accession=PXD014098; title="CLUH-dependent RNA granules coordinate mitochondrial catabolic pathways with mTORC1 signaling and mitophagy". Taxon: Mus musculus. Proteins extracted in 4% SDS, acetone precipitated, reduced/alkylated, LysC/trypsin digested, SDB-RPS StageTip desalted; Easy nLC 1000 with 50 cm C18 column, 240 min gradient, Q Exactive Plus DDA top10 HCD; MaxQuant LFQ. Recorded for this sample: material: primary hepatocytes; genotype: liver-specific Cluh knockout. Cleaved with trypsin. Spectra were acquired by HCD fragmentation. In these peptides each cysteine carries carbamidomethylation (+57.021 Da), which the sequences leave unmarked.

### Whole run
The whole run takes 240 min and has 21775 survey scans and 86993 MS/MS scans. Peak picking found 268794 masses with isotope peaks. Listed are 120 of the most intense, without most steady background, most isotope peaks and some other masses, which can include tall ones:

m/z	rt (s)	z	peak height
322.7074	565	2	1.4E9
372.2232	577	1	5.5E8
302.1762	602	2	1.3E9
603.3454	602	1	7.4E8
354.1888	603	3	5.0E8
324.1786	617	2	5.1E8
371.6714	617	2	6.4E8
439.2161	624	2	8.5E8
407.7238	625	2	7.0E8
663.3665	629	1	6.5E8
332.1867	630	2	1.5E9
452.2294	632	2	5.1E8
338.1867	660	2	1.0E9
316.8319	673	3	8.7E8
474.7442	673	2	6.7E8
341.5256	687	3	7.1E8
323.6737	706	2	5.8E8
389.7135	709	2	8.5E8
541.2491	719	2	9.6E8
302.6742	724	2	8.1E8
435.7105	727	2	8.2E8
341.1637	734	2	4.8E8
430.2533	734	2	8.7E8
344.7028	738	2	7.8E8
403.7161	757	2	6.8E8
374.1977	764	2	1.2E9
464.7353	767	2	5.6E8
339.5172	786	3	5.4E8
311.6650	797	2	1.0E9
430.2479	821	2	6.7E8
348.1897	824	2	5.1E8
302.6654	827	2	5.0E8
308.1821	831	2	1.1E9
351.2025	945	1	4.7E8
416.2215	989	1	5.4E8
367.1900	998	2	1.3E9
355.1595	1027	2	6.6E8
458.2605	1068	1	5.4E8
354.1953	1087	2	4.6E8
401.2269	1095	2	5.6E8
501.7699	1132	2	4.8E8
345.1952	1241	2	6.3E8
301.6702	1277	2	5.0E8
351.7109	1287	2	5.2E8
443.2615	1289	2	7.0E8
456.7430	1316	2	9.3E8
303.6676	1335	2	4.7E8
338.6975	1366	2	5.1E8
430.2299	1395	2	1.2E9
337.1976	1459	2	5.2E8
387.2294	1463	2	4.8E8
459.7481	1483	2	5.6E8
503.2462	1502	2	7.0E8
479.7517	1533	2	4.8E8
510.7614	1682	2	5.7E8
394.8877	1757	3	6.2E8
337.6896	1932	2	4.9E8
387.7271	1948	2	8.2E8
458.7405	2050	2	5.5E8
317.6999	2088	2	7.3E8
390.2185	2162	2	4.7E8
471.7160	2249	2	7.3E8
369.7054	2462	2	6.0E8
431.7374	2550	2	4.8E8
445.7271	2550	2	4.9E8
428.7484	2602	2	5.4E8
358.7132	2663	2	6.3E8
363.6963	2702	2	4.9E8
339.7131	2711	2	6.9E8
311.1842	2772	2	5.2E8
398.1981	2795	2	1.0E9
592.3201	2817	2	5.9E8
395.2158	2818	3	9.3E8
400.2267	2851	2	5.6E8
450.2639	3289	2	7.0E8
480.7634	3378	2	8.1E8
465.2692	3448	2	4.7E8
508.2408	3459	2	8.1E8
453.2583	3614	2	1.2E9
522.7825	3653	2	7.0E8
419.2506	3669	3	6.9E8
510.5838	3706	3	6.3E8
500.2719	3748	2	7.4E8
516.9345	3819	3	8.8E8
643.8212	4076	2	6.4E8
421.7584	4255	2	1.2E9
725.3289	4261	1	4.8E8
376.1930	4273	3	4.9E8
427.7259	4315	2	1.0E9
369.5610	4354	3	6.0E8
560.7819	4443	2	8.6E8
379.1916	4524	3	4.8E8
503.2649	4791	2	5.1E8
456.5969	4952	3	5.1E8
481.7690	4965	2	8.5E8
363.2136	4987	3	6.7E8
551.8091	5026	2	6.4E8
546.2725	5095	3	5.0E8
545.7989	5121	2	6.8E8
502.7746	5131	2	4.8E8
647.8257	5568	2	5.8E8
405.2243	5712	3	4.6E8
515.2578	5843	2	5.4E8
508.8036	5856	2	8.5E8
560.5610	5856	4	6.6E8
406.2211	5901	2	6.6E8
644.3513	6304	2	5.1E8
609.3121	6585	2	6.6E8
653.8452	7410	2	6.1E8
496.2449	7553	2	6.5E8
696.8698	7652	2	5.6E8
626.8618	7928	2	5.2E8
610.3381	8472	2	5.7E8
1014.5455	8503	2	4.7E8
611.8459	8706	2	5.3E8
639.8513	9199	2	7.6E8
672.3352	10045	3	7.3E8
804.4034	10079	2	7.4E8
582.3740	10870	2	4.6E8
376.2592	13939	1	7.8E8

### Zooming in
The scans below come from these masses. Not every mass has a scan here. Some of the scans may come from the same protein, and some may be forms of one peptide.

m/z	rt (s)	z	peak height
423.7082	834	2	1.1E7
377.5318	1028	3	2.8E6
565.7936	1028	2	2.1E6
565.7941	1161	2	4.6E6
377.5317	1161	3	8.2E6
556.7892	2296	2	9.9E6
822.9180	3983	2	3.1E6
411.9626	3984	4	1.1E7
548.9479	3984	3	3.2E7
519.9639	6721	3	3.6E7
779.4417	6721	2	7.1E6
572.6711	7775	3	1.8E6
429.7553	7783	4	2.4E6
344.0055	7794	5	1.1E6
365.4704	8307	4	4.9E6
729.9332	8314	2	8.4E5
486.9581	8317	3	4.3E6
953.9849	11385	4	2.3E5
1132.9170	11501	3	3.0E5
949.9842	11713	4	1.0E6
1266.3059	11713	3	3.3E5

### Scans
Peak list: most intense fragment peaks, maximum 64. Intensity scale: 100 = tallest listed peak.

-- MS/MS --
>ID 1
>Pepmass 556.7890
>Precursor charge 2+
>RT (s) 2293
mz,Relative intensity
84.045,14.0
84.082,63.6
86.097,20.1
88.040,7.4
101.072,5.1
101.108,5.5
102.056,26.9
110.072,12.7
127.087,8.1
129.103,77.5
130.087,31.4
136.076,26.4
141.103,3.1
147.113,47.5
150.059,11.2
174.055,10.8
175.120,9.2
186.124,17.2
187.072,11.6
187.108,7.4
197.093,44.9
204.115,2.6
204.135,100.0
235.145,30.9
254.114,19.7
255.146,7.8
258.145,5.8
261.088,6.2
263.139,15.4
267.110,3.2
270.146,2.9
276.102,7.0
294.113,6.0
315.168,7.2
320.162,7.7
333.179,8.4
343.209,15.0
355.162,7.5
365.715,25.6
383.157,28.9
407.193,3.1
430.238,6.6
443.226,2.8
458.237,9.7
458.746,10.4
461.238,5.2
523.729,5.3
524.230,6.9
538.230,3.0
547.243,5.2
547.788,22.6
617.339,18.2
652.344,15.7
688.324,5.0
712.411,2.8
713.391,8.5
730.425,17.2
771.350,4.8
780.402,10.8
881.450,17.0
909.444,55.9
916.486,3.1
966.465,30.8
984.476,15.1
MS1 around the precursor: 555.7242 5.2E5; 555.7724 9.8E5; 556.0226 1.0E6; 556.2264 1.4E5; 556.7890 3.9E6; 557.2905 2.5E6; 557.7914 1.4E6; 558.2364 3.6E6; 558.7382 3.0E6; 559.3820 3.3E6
Leading candidate: VN(-nh3)GELRQEGK
Certainty: 75%
Source protein: Oxaloacetate tautomerase FAHD1, mitochondrial (Fahd1, Q8R0F8), if the peptide is right
Fragment matches:
84.045,imm E-H2O
84.082,imm K-NH3
86.097,imm L/I
101.072,imm Q
101.108,imm K
102.056,imm E
129.103,y1-H2O+
130.087,y1-NH3+
147.113,y1+
186.124,y2-H2O+
187.072,internal GE
187.108,y2-NH3+
197.093,b2+
204.135,y2+
254.114,b3+
315.168,y3-H2O+
333.179,y3+
355.162,a4+
365.715,y6++
383.157,b4+
430.238,y7++
443.226,y4-H2O+
458.746,y8++
461.238,y4+
547.788,prec-H2O++
617.339,y5+
652.344,b6+
712.411,y6-H2O+
713.391,y6-NH3+
730.425,y6+
780.402,b7+
881.450,a8+
909.444,b8+
916.486,y8+
966.465,b9+

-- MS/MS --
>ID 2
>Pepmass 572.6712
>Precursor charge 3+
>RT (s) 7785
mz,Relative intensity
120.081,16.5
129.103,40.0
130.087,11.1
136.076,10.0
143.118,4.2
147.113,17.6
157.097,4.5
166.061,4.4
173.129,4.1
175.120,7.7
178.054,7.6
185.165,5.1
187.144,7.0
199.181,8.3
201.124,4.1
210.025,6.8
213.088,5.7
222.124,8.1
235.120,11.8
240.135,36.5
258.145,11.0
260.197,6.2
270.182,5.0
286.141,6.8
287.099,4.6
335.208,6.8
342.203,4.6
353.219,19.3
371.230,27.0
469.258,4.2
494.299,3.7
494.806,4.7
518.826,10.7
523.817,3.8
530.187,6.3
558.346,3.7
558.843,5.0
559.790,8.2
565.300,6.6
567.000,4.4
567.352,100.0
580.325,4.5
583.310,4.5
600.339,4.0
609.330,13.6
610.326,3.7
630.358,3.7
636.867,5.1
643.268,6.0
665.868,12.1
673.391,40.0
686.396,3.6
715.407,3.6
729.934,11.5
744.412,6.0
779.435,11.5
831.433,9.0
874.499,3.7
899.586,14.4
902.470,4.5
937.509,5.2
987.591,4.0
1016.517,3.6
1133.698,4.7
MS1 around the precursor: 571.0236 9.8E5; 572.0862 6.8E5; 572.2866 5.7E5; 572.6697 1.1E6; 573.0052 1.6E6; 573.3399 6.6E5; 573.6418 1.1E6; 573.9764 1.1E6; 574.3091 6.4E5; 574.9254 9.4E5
Leading candidate: EKIPDPHALRLWLK
Certainty: 99%
Source protein: Oxaloacetate tautomerase FAHD1, mitochondrial (Fahd1, Q8R0F8)
Fragment matches:
129.103,y1-H2O+
130.087,y1-NH3+
147.113,y1+
213.088,internal PD
235.120,internal PH
240.135,b2-H2O+
258.145,b2+
260.197,y2+
353.219,b3-H2O+
371.230,b3+
518.826,y8++
558.843,y9-NH3++
565.300,b5-H2O+
567.000,prec-NH3+++
567.352,y9++
583.310,b5+
673.391,y11++
729.934,y12++
899.586,y7+
1133.698,y9+

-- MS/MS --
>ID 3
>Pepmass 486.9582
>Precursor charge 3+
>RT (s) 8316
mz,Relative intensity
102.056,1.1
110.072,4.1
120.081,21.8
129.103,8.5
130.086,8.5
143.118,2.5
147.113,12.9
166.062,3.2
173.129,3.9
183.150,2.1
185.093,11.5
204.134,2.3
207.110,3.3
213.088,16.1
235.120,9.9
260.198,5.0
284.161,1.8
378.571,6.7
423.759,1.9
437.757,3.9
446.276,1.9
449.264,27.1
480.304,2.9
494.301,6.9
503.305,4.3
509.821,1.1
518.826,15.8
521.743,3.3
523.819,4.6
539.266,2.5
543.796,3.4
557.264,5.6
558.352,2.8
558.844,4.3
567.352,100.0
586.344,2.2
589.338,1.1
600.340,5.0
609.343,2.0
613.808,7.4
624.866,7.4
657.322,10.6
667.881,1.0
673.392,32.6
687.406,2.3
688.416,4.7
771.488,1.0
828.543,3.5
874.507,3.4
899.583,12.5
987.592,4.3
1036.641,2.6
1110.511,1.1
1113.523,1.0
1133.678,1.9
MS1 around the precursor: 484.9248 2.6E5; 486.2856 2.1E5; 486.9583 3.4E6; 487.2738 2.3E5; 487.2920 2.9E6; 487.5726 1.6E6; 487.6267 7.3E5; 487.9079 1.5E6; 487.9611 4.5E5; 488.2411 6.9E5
Relative to scan 2, the neutral mass is about 257.14 Da lighter. Recurring here: scan 2's y1+, y2+, y7+, y8++, y9++ and y11++.
Leading candidate: IPDPHALRLWLK
Certainty: 99%
Source protein: Oxaloacetate tautomerase FAHD1, mitochondrial (Fahd1, Q8R0F8)
Fragment matches:
110.072,imm H
129.103,y1-H2O+
130.086,y1-NH3+
147.113,y1+
183.150,a2+
185.093,internal PD-CO
213.088,internal PD
235.120,internal PH
260.198,y2+
378.571,y9+++
446.276,y3+
449.264,y11+++
518.826,y8++
558.844,y9-NH3++
567.352,y9++
600.340,b10++
624.866,y10++
673.392,y11++
828.543,y6+
899.583,y7+
1036.641,y8+

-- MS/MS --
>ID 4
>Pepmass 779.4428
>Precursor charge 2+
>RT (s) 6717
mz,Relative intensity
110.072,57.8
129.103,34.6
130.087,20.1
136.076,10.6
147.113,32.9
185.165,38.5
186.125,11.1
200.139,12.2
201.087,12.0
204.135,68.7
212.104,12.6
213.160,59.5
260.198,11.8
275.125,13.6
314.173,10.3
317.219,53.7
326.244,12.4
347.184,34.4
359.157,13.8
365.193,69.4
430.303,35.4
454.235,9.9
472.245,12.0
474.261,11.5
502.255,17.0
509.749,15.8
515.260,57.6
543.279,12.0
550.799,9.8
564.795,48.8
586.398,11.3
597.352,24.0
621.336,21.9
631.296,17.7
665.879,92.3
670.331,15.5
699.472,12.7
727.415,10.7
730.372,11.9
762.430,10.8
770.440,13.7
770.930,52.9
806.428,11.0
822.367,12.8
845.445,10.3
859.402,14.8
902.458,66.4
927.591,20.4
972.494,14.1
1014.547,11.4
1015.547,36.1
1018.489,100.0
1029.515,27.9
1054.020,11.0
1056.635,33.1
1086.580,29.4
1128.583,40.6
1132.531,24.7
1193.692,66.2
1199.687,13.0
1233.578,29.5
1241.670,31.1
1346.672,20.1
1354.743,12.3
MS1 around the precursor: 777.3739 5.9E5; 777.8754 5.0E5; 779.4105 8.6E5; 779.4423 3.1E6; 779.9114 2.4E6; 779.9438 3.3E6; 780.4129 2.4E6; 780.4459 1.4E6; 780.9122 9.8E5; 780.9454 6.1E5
Leading candidate: NLHHEVELGVLLGK
Certainty: 99%
Source protein: Oxaloacetate tautomerase FAHD1, mitochondrial (Fahd1, Q8R0F8)
Fragment matches:
110.072,imm H
129.103,y1-H2O+
130.087,y1-NH3+
147.113,y1+
185.165,internal VL-CO
186.125,y2-H2O+
200.139,a2+
204.135,y2+
213.160,internal VL
275.125,internal HH
317.219,y3+
326.244,internal VLL
347.184,b3-H2O+
365.193,b3+
430.303,y4+
474.261,a4+
502.255,b4+
515.260,b9++
564.795,b10++
586.398,y6+
597.352,y11++
621.336,b11++
631.296,b5+
665.879,y12++
699.472,y7+
730.372,b6+
770.440,prec-H2O++
770.930,prec-NH3++
859.402,b7+
927.591,y9+
972.494,b8+
1029.515,b9+
1056.635,y10+
1128.583,b10+
1193.692,y11+
1241.670,b11+
1354.743,b12+
Another precursor seems to contribute: ASAELALGENNEVLK [z=2] - y2+ 260.198, b4+ 359.157, b5+ 472.245, b6+ 543.279, y8+ 902.458, y9+ 1015.547, y10+ 1086.580

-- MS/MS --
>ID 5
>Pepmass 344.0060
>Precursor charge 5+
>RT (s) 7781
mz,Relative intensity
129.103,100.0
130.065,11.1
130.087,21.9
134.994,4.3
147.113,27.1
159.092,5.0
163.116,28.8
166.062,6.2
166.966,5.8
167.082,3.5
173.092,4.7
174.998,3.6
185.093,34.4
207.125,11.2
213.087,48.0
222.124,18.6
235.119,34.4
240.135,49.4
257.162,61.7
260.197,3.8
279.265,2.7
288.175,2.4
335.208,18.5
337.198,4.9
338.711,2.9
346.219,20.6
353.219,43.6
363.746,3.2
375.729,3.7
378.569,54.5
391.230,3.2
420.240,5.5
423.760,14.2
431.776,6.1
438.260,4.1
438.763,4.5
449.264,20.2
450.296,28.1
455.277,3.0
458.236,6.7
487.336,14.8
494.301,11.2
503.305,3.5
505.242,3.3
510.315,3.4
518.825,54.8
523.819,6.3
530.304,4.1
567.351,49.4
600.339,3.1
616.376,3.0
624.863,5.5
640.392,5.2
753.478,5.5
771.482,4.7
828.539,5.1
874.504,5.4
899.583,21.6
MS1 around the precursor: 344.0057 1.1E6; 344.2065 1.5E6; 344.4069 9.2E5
Same neutral mass as scan 2, in a different charge state and at about the same time. The peaks in common include scan 2's y1+, y2+, y7+, y8++ and y9++.
Leading candidate: EKIPDPHALRLWLK
Certainty: 99%
Source protein: Oxaloacetate tautomerase FAHD1, mitochondrial (Fahd1, Q8R0F8)
Fragment matches:
129.103,y1-H2O+
130.087,y1-NH3+
147.113,y1+
159.092,imm W
185.093,internal PD-CO
207.125,internal PH-CO
213.087,internal PD
235.119,internal PH
240.135,b2-H2O+
260.197,y2+
346.219,y8+++
353.219,b3-H2O+
378.569,y9+++
449.264,y11+++
450.296,y7++
510.315,y8-NH3++
518.825,y8++
567.351,y9++
624.863,y10++
828.539,y6+
899.583,y7+

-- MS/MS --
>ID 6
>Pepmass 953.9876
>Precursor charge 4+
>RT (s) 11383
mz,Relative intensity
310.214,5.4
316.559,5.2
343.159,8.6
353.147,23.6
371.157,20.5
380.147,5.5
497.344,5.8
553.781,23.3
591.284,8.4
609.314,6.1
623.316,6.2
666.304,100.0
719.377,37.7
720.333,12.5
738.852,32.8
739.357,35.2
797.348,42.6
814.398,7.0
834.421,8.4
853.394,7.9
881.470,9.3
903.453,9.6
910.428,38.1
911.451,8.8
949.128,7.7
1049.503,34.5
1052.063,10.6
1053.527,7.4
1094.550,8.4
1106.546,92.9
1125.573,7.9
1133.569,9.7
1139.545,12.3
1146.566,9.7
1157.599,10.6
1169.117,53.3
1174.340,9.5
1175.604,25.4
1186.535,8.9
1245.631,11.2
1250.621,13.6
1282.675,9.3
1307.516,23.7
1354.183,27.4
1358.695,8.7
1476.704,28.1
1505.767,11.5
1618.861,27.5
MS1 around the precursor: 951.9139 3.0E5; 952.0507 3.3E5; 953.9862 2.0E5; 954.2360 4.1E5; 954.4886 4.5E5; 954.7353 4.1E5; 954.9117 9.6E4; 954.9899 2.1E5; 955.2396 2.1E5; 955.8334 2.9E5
Leading candidate: EM(ox)RSTVLSEPVLFLKPSTAYAPEGSPVLMPAYCR
Certainty: 90%
Source protein: Oxaloacetate tautomerase FAHD1, mitochondrial (Fahd1, Q8R0F8)
Fragment matches:
310.214,internal PVL
371.157,internal PEGS
553.781,y9++
591.284,internal PSTAYA
623.316,b11++
666.304,y5+
720.333,b6+
738.852,y13++
739.357,y13++ 13C
797.348,y6+
910.428,y7+
1049.503,b9+
1052.063,b19++
1106.546,y9+
1146.566,b10+
1169.117,b21++
1245.631,b11+
1250.621,y11+
1354.183,b25++
1358.695,b12+
1476.704,y13+
1505.767,b13+
1618.861,b14+

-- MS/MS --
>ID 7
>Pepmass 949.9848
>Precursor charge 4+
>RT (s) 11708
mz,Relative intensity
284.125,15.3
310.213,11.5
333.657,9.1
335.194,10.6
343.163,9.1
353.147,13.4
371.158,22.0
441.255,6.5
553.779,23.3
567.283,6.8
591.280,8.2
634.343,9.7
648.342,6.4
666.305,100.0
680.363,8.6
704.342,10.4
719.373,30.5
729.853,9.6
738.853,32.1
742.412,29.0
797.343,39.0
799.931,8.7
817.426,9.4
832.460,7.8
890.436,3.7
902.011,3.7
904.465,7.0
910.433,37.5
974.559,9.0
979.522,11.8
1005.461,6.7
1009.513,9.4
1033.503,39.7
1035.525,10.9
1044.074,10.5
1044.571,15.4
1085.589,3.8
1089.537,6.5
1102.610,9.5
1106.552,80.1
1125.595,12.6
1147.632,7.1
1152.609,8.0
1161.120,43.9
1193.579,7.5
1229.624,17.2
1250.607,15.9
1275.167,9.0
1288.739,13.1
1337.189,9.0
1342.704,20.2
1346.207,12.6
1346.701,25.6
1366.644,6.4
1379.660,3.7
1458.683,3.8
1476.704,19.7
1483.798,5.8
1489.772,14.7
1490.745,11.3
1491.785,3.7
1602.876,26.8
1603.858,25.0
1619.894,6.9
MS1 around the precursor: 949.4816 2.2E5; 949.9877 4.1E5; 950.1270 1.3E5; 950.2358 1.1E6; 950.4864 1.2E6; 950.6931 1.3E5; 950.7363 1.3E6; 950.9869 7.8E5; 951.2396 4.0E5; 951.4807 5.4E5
Relative to scan 6, this peptide measures about 16.01 Da lighter. Shared peaks include that scan's y5+, y6+, y7+, y9+, y9++, y11+, y13+ and y13++. Shifted by that mass: that scan's b9+ to 1033.503, b11+ to 1229.624, b12+ to 1342.704, b13+ to 1489.772, b14+ to 1602.876.
Leading candidate: EMRSTVLSEPVLFLKPSTAYAPEGSPVLMPAYCR
Certainty: 98%
Source protein: Oxaloacetate tautomerase FAHD1, mitochondrial (Fahd1, Q8R0F8)
Fragment matches:
284.125,internal PEG
310.213,internal PVL
333.657,y5++
371.158,internal PEGS
441.255,internal PVLM
553.779,y9++
567.283,internal PEGSPV
591.280,internal PSTAYA
666.305,y5+
704.342,b6+
729.853,y13-H2O++
738.853,y13++
797.343,y6+
817.426,b7+
904.465,b8+
910.433,y7+
1009.513,y8+
1033.503,b9+
1044.074,b19++
1044.571,b19++ 13C
1089.537,y9-NH3+
1106.552,y9+
1125.595,b20++
1152.609,b21-NH3++
1161.120,b21++
1193.579,y10+
1229.624,b11+
1250.607,y11+
1337.189,b25-H2O++
1342.704,b12+
1346.207,b25++
1346.701,b25++ 13C
1379.660,y12+
1458.683,y13-H2O+
1476.704,y13+
1489.772,b13+
1490.745,y27++
1491.785,b28-H2O++
1602.876,b14+

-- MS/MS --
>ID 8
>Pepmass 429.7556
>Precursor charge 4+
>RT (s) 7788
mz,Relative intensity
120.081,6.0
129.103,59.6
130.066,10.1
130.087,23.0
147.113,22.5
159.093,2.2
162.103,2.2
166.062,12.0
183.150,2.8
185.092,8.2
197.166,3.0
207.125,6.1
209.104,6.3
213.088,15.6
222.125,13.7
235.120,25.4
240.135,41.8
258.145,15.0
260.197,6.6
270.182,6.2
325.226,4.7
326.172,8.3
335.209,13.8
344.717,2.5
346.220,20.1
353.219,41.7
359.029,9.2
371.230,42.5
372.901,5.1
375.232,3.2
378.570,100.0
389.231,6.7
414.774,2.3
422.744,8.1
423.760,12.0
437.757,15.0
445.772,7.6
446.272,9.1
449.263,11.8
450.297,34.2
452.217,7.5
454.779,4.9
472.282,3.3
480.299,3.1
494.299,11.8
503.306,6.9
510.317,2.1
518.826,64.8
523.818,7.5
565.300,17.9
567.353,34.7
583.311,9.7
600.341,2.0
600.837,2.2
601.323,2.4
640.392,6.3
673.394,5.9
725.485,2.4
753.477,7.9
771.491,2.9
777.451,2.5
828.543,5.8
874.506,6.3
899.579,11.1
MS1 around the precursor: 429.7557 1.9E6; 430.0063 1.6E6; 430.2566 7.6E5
Same neutral mass as scan 5, at another charge and at about the same time. Recurring here: that scan's y6+, y7+, y7++, y8++, y8+++, y9++, y9+++ and y11+++.
Leading candidate: EKIPDPHALRLWLK
Certainty: 99%
Source protein: Oxaloacetate tautomerase FAHD1, mitochondrial (Fahd1, Q8R0F8)
Fragment matches:
129.103,y1-H2O+
130.087,y1-NH3+
147.113,y1+
159.093,imm W
185.092,internal PD-CO
207.125,internal PH-CO
209.104,internal HA
213.088,internal PD
235.120,internal PH
240.135,b2-H2O+
258.145,b2+
260.197,y2+
326.172,internal IPD
346.220,y8+++
353.219,b3-H2O+
371.230,b3+
378.570,y9+++
414.774,y6++
446.272,y3+
449.263,y11+++
450.297,y7++
510.317,y8-NH3++
518.826,y8++
565.300,b5-H2O+
567.353,y9++
583.311,b5+
673.394,y11++
828.543,y6+
899.579,y7+

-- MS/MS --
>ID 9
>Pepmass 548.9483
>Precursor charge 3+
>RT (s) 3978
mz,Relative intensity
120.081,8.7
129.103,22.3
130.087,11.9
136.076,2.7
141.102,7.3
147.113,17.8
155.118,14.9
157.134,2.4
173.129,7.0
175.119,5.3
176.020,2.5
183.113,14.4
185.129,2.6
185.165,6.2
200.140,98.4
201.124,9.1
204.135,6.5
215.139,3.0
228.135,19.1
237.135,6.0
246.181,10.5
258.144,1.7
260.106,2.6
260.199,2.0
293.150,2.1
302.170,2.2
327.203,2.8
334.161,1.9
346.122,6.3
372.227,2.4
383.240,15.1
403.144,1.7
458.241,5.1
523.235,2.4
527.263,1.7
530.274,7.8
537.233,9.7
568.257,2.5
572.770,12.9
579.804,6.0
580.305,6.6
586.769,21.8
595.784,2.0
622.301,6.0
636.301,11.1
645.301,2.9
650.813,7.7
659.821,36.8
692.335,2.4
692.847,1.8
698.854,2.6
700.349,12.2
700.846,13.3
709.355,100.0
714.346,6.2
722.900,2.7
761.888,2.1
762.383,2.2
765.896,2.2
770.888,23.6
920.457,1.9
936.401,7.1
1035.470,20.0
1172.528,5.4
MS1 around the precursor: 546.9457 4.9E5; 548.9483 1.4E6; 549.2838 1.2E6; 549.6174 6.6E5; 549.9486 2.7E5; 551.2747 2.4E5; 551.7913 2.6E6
Leading candidate: NIVCVGRNYADHVK
Certainty: 99%
Source protein: Oxaloacetate tautomerase FAHD1, mitochondrial (Fahd1, Q8R0F8)
Fragment matches:
129.103,y1-H2O+
130.087,y1-NH3+
136.076,imm Y
147.113,y1+
200.140,a2+
228.135,b2+
237.135,internal HV
246.181,y2+
260.106,internal VC
327.203,b3+
383.240,y3+
530.274,y9++
579.804,y10++
580.305,y10++ 13C
650.813,y11-H2O++
659.821,y11++
700.349,y12-H2O++
700.846,y12-NH3++
709.355,y12++
765.896,y13++

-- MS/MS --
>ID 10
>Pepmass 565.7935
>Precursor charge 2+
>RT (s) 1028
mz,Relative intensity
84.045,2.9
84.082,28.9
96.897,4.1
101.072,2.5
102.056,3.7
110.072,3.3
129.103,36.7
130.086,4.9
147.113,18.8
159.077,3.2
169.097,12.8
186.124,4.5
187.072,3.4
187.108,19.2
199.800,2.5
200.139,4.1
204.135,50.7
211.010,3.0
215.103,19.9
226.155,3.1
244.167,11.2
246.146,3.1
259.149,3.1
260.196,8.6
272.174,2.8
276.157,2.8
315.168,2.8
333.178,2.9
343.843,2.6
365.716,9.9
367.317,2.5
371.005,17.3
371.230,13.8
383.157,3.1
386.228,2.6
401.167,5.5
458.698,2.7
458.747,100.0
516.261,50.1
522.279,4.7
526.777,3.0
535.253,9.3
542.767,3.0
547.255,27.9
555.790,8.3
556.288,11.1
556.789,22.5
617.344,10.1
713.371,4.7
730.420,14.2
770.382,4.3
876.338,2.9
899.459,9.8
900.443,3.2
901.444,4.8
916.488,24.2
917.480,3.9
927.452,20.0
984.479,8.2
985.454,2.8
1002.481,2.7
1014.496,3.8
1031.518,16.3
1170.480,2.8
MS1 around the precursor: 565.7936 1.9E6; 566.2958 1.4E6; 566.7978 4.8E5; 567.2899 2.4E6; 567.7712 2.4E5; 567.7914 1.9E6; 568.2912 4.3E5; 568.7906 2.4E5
Leading candidate: VN(deam)GELRQEGK
Certainty: 99%
Source protein: Oxaloacetate tautomerase FAHD1, mitochondrial (Fahd1, Q8R0F8)
Fragment matches:
84.045,imm E-H2O
84.082,imm K-NH3
101.072,imm Q
102.056,imm E
129.103,y1-H2O+
130.086,y1-NH3+
147.113,y1+
159.077,internal GE-CO
186.124,y2-H2O+
187.072,internal GE
187.108,a2+
204.135,y2+
215.103,b2+
315.168,y3-H2O+
333.178,y3+
365.716,y6++
383.157,b4-H2O+
401.167,b4+
458.747,y8++
516.261,y9++
556.789,prec-H2O++
617.344,y5+
730.420,y6+
899.459,y8-NH3+
916.488,y8+
927.452,b8+
984.479,b9+
1014.496,y9-NH3+
1031.518,y9+

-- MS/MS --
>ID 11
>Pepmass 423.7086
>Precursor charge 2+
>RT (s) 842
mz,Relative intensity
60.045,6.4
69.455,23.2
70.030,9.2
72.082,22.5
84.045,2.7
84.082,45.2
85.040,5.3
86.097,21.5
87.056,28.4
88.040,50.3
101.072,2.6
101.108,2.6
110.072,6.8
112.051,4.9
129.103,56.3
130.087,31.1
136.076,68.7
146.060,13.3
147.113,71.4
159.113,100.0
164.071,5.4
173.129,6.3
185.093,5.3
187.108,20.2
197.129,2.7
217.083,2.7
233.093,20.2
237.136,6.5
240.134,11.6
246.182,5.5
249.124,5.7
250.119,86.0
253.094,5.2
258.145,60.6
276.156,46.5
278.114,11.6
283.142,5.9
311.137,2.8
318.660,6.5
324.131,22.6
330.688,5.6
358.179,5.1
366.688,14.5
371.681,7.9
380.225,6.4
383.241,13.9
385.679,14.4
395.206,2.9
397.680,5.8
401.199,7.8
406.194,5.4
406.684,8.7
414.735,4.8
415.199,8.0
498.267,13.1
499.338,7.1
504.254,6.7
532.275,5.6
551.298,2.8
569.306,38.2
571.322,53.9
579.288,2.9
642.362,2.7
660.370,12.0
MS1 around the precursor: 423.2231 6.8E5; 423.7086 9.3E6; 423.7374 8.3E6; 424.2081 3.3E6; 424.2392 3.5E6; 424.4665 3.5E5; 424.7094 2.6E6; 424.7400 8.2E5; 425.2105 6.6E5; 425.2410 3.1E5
Relative to scan 9, the neutral mass is about 798.42 Da lighter. The peaks in common include that scan's y1+, y2+ and y3+. Shifted by that mass, divided by the ion's charge: scan 9's y13++ to 366.688 (y6++ here).
Leading candidate: NYADHVK
Certainty: 99%
Source protein: Oxaloacetate tautomerase FAHD1, mitochondrial (Fahd1, Q8R0F8)
Fragment matches:
72.082,imm V
84.082,imm K-NH3
87.056,a1+
88.040,imm D
101.108,imm K
110.072,imm H
129.103,y1-H2O+
130.087,y1-NH3+
136.076,imm Y
147.113,y1+
237.136,internal HV
246.182,y2+
250.119,a2+
253.094,internal DH
278.114,b2+
324.131,internal ADH
358.179,y6-NH3++
366.688,y6++
383.241,y3+
415.199,prec-NH3++
498.267,y4+
551.298,y5-H2O+
569.306,y5+

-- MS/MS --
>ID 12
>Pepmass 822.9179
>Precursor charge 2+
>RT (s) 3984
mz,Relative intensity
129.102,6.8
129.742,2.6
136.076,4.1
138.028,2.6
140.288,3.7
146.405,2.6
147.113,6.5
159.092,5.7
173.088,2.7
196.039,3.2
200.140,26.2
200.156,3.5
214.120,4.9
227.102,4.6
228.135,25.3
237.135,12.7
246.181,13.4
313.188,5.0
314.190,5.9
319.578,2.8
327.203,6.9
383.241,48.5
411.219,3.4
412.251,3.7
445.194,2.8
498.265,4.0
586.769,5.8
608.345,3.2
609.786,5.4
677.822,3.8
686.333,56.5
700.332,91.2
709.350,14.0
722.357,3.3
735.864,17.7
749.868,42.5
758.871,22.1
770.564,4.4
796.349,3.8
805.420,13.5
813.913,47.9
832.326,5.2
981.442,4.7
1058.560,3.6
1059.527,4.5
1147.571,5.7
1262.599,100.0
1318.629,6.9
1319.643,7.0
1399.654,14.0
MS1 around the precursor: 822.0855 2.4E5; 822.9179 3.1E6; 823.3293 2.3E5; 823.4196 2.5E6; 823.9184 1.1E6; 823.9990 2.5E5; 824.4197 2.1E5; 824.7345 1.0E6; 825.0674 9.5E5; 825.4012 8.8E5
The same neutral mass as scan 9, in a different charge state and at about the same time. Shared peaks include scan 9's b2+, b3+, y1+, y2+, y3+ and y12++.
Leading candidate: NIVCVGRNYADHVK
Certainty: 99%
Source protein: Oxaloacetate tautomerase FAHD1, mitochondrial (Fahd1, Q8R0F8)
Fragment matches:
129.102,y1-H2O+
136.076,imm Y
147.113,y1+
200.140,a2+
228.135,b2+
237.135,internal HV
246.181,y2+
327.203,b3+
383.241,y3+
498.265,y4+
700.332,b12++
709.350,y12++
749.868,b13++
813.913,prec-H2O++
1059.527,y9+
1147.571,b10+
1262.599,b11+
1318.629,y11+
1319.643,y11+ 13C
1399.654,b12+

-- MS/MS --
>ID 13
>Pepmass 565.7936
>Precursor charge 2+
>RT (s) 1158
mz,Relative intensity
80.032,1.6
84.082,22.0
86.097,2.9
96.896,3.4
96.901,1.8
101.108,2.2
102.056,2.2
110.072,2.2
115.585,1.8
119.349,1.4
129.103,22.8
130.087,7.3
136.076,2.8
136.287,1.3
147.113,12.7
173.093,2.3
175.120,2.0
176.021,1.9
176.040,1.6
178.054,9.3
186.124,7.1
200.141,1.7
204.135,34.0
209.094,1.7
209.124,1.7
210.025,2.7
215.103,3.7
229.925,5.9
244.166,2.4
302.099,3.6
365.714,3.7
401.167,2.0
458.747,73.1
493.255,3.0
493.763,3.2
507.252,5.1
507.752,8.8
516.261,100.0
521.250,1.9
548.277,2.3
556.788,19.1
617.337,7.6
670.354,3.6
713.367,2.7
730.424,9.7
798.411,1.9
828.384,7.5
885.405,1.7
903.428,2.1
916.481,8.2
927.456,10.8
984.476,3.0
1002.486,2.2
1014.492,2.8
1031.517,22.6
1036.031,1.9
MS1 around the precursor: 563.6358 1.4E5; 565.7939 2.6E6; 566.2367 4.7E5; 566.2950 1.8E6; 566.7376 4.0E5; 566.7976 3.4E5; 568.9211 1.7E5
Same precursor as scan 10, but 2 min later. Shared peaks include that scan's y2+, y5+, y6+, y6++, y8+, y8++, y9+ and y9++.
Leading candidate: VN(deam)GELRQEGK
Certainty: 99%
Source protein: Oxaloacetate tautomerase FAHD1, mitochondrial (Fahd1, Q8R0F8)
Fragment matches:
84.082,imm K-NH3
86.097,imm L/I
101.108,imm K
102.056,imm E
129.103,y1-H2O+
130.087,y1-NH3+
147.113,y1+
186.124,y2-H2O+
204.135,y2+
215.103,b2+
302.099,internal N(deam)GE
365.714,y6++
401.167,b4+
458.747,y8++
507.252,y9-H2O++
507.752,y9-NH3++
516.261,y9++
556.788,prec-H2O++
617.337,y5+
670.354,b6+
730.424,y6+
798.411,b7+
916.481,y8+
927.456,b8+
984.476,b9+
1014.492,y9-NH3+
1031.517,y9+

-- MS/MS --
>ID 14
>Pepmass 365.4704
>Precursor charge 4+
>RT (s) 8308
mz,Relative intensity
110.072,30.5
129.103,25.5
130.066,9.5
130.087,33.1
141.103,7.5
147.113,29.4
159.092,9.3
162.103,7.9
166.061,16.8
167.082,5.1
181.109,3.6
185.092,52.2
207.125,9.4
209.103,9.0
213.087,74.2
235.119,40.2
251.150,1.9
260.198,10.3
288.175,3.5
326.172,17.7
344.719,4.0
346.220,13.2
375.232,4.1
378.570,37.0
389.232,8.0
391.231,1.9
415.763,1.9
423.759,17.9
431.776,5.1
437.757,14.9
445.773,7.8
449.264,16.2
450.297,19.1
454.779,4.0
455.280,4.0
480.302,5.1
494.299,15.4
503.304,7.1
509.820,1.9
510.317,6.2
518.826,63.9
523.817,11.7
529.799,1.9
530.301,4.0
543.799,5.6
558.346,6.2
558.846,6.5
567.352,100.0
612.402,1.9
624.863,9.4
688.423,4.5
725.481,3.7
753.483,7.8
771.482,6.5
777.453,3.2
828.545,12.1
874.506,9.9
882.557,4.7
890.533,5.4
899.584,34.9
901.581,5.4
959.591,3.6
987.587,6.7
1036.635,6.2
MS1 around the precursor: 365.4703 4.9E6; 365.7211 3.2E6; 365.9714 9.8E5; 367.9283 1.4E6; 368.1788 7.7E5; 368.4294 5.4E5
Same neutral mass as scan 3, at another charge and at about the same time. Shared peaks include scan 3's y6+, y7+, y8+, y8++, y9++, y9+++, y10++ and y11+++.
Leading candidate: IPDPHALRLWLK
Certainty: 99%
Source protein: Oxaloacetate tautomerase FAHD1, mitochondrial (Fahd1, Q8R0F8)
Fragment matches:
110.072,imm H
129.103,y1-H2O+
130.087,y1-NH3+
147.113,y1+
159.092,imm W
181.109,internal HA-CO
185.092,internal PD-CO
207.125,internal PH-CO
209.103,internal HA
213.087,internal PD
235.119,internal PH
260.198,y2+
326.172,b3+
346.220,y8+++
378.570,y9+++
449.264,y11+++
450.297,y7++
510.317,y8-NH3++
518.826,y8++
567.352,y9++
624.863,y10++
688.423,internal PHALRL
828.545,y6+
882.557,y7-NH3+
899.584,y7+
1036.635,y8+

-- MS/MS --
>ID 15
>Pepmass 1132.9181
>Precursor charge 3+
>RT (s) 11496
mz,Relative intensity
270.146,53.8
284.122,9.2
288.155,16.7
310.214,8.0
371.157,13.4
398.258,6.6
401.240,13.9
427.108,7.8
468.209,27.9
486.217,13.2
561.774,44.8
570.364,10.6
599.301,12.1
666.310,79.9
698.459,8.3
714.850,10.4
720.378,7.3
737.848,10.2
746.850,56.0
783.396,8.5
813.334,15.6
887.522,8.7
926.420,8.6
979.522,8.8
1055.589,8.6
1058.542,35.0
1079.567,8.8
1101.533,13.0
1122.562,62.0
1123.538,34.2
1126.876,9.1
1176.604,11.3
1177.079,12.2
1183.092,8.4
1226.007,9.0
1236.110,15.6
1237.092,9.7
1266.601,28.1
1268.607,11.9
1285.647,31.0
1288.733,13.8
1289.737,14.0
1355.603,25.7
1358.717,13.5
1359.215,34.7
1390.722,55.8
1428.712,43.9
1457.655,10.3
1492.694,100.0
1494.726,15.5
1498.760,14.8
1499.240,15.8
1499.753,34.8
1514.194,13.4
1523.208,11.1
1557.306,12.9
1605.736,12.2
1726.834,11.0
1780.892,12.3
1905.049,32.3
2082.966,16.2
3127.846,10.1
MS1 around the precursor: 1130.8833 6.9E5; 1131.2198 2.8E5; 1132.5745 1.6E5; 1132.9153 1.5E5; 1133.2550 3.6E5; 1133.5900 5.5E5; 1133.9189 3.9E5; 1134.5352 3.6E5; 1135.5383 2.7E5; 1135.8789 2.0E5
Leading candidate: STVLSEPVLFLKPSTAYAPEGSPVLM(ox)PAYCR
Certainty: 90%
Source protein: Oxaloacetate tautomerase FAHD1, mitochondrial (Fahd1, Q8R0F8)
Fragment matches:
270.146,b3-H2O+
284.122,internal PEG
288.155,b3+
310.214,internal PVL
371.157,internal PEGS
401.240,b4+
468.209,internal PEGSP
561.774,y9++
570.364,internal PVLFL
599.301,b6-H2O+
666.310,y5+
698.459,internal PVLFLK
714.850,y13-CH4SO++
737.848,y13-H2O++
746.850,y13++
813.334,y6+
926.420,y7+
1055.589,b10-H2O+
1058.542,y9-CH4SO+
1122.562,y9+
1236.110,y22++
1266.601,y11+
1358.717,y25-CH4SO++
1359.215,y25-CH4SO++ 13C
1390.722,y25++
1492.694,y13+
1498.760,y27++
1905.049,b18+
2082.966,y19+

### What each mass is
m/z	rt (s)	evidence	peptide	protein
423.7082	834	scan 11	NYADHVK	Fahd1
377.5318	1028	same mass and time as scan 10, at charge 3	VN(deam)GELRQEGK	Fahd1
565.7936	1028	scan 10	VN(deam)GELRQEGK	Fahd1
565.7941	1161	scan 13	VN(deam)GELRQEGK	Fahd1
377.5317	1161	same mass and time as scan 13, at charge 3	VN(deam)GELRQEGK	Fahd1
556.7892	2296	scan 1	VN(-nh3)GELRQEGK (uncertain)	Fahd1, if the peptide is right
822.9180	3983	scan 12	NIVCVGRNYADHVK	Fahd1
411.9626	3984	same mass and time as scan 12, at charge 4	NIVCVGRNYADHVK	Fahd1
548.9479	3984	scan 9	NIVCVGRNYADHVK	Fahd1
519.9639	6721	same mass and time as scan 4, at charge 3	NLHHEVELGVLLGK	Fahd1
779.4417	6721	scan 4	NLHHEVELGVLLGK	Fahd1
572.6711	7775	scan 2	EKIPDPHALRLWLK	Fahd1
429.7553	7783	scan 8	EKIPDPHALRLWLK	Fahd1
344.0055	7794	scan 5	EKIPDPHALRLWLK	Fahd1
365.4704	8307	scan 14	IPDPHALRLWLK	Fahd1
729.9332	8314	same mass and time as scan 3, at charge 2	IPDPHALRLWLK	Fahd1
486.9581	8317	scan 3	IPDPHALRLWLK	Fahd1
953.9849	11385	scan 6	EM(ox)RSTVLSEPVLFLKPSTAYAPEGSPVLMPAYCR	Fahd1
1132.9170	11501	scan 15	STVLSEPVLFLKPSTAYAPEGSPVLM(ox)PAYCR	Fahd1
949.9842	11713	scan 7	EMRSTVLSEPVLFLKPSTAYAPEGSPVLMPAYCR	Fahd1
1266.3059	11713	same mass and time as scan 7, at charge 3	EMRSTVLSEPVLFLKPSTAYAPEGSPVLMPAYCR	Fahd1

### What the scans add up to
- Scans 2, 3, 4, 5, 6, 7, 8, 9, 10, 11, 12, 13, 14 and 15: 8 peptides of Oxaloacetate tautomerase FAHD1, mitochondrial (Fahd1, Q8R0F8). These scans cover residues 16-77 and 135-158 of its 221 residues. Scan 1 may belong here too.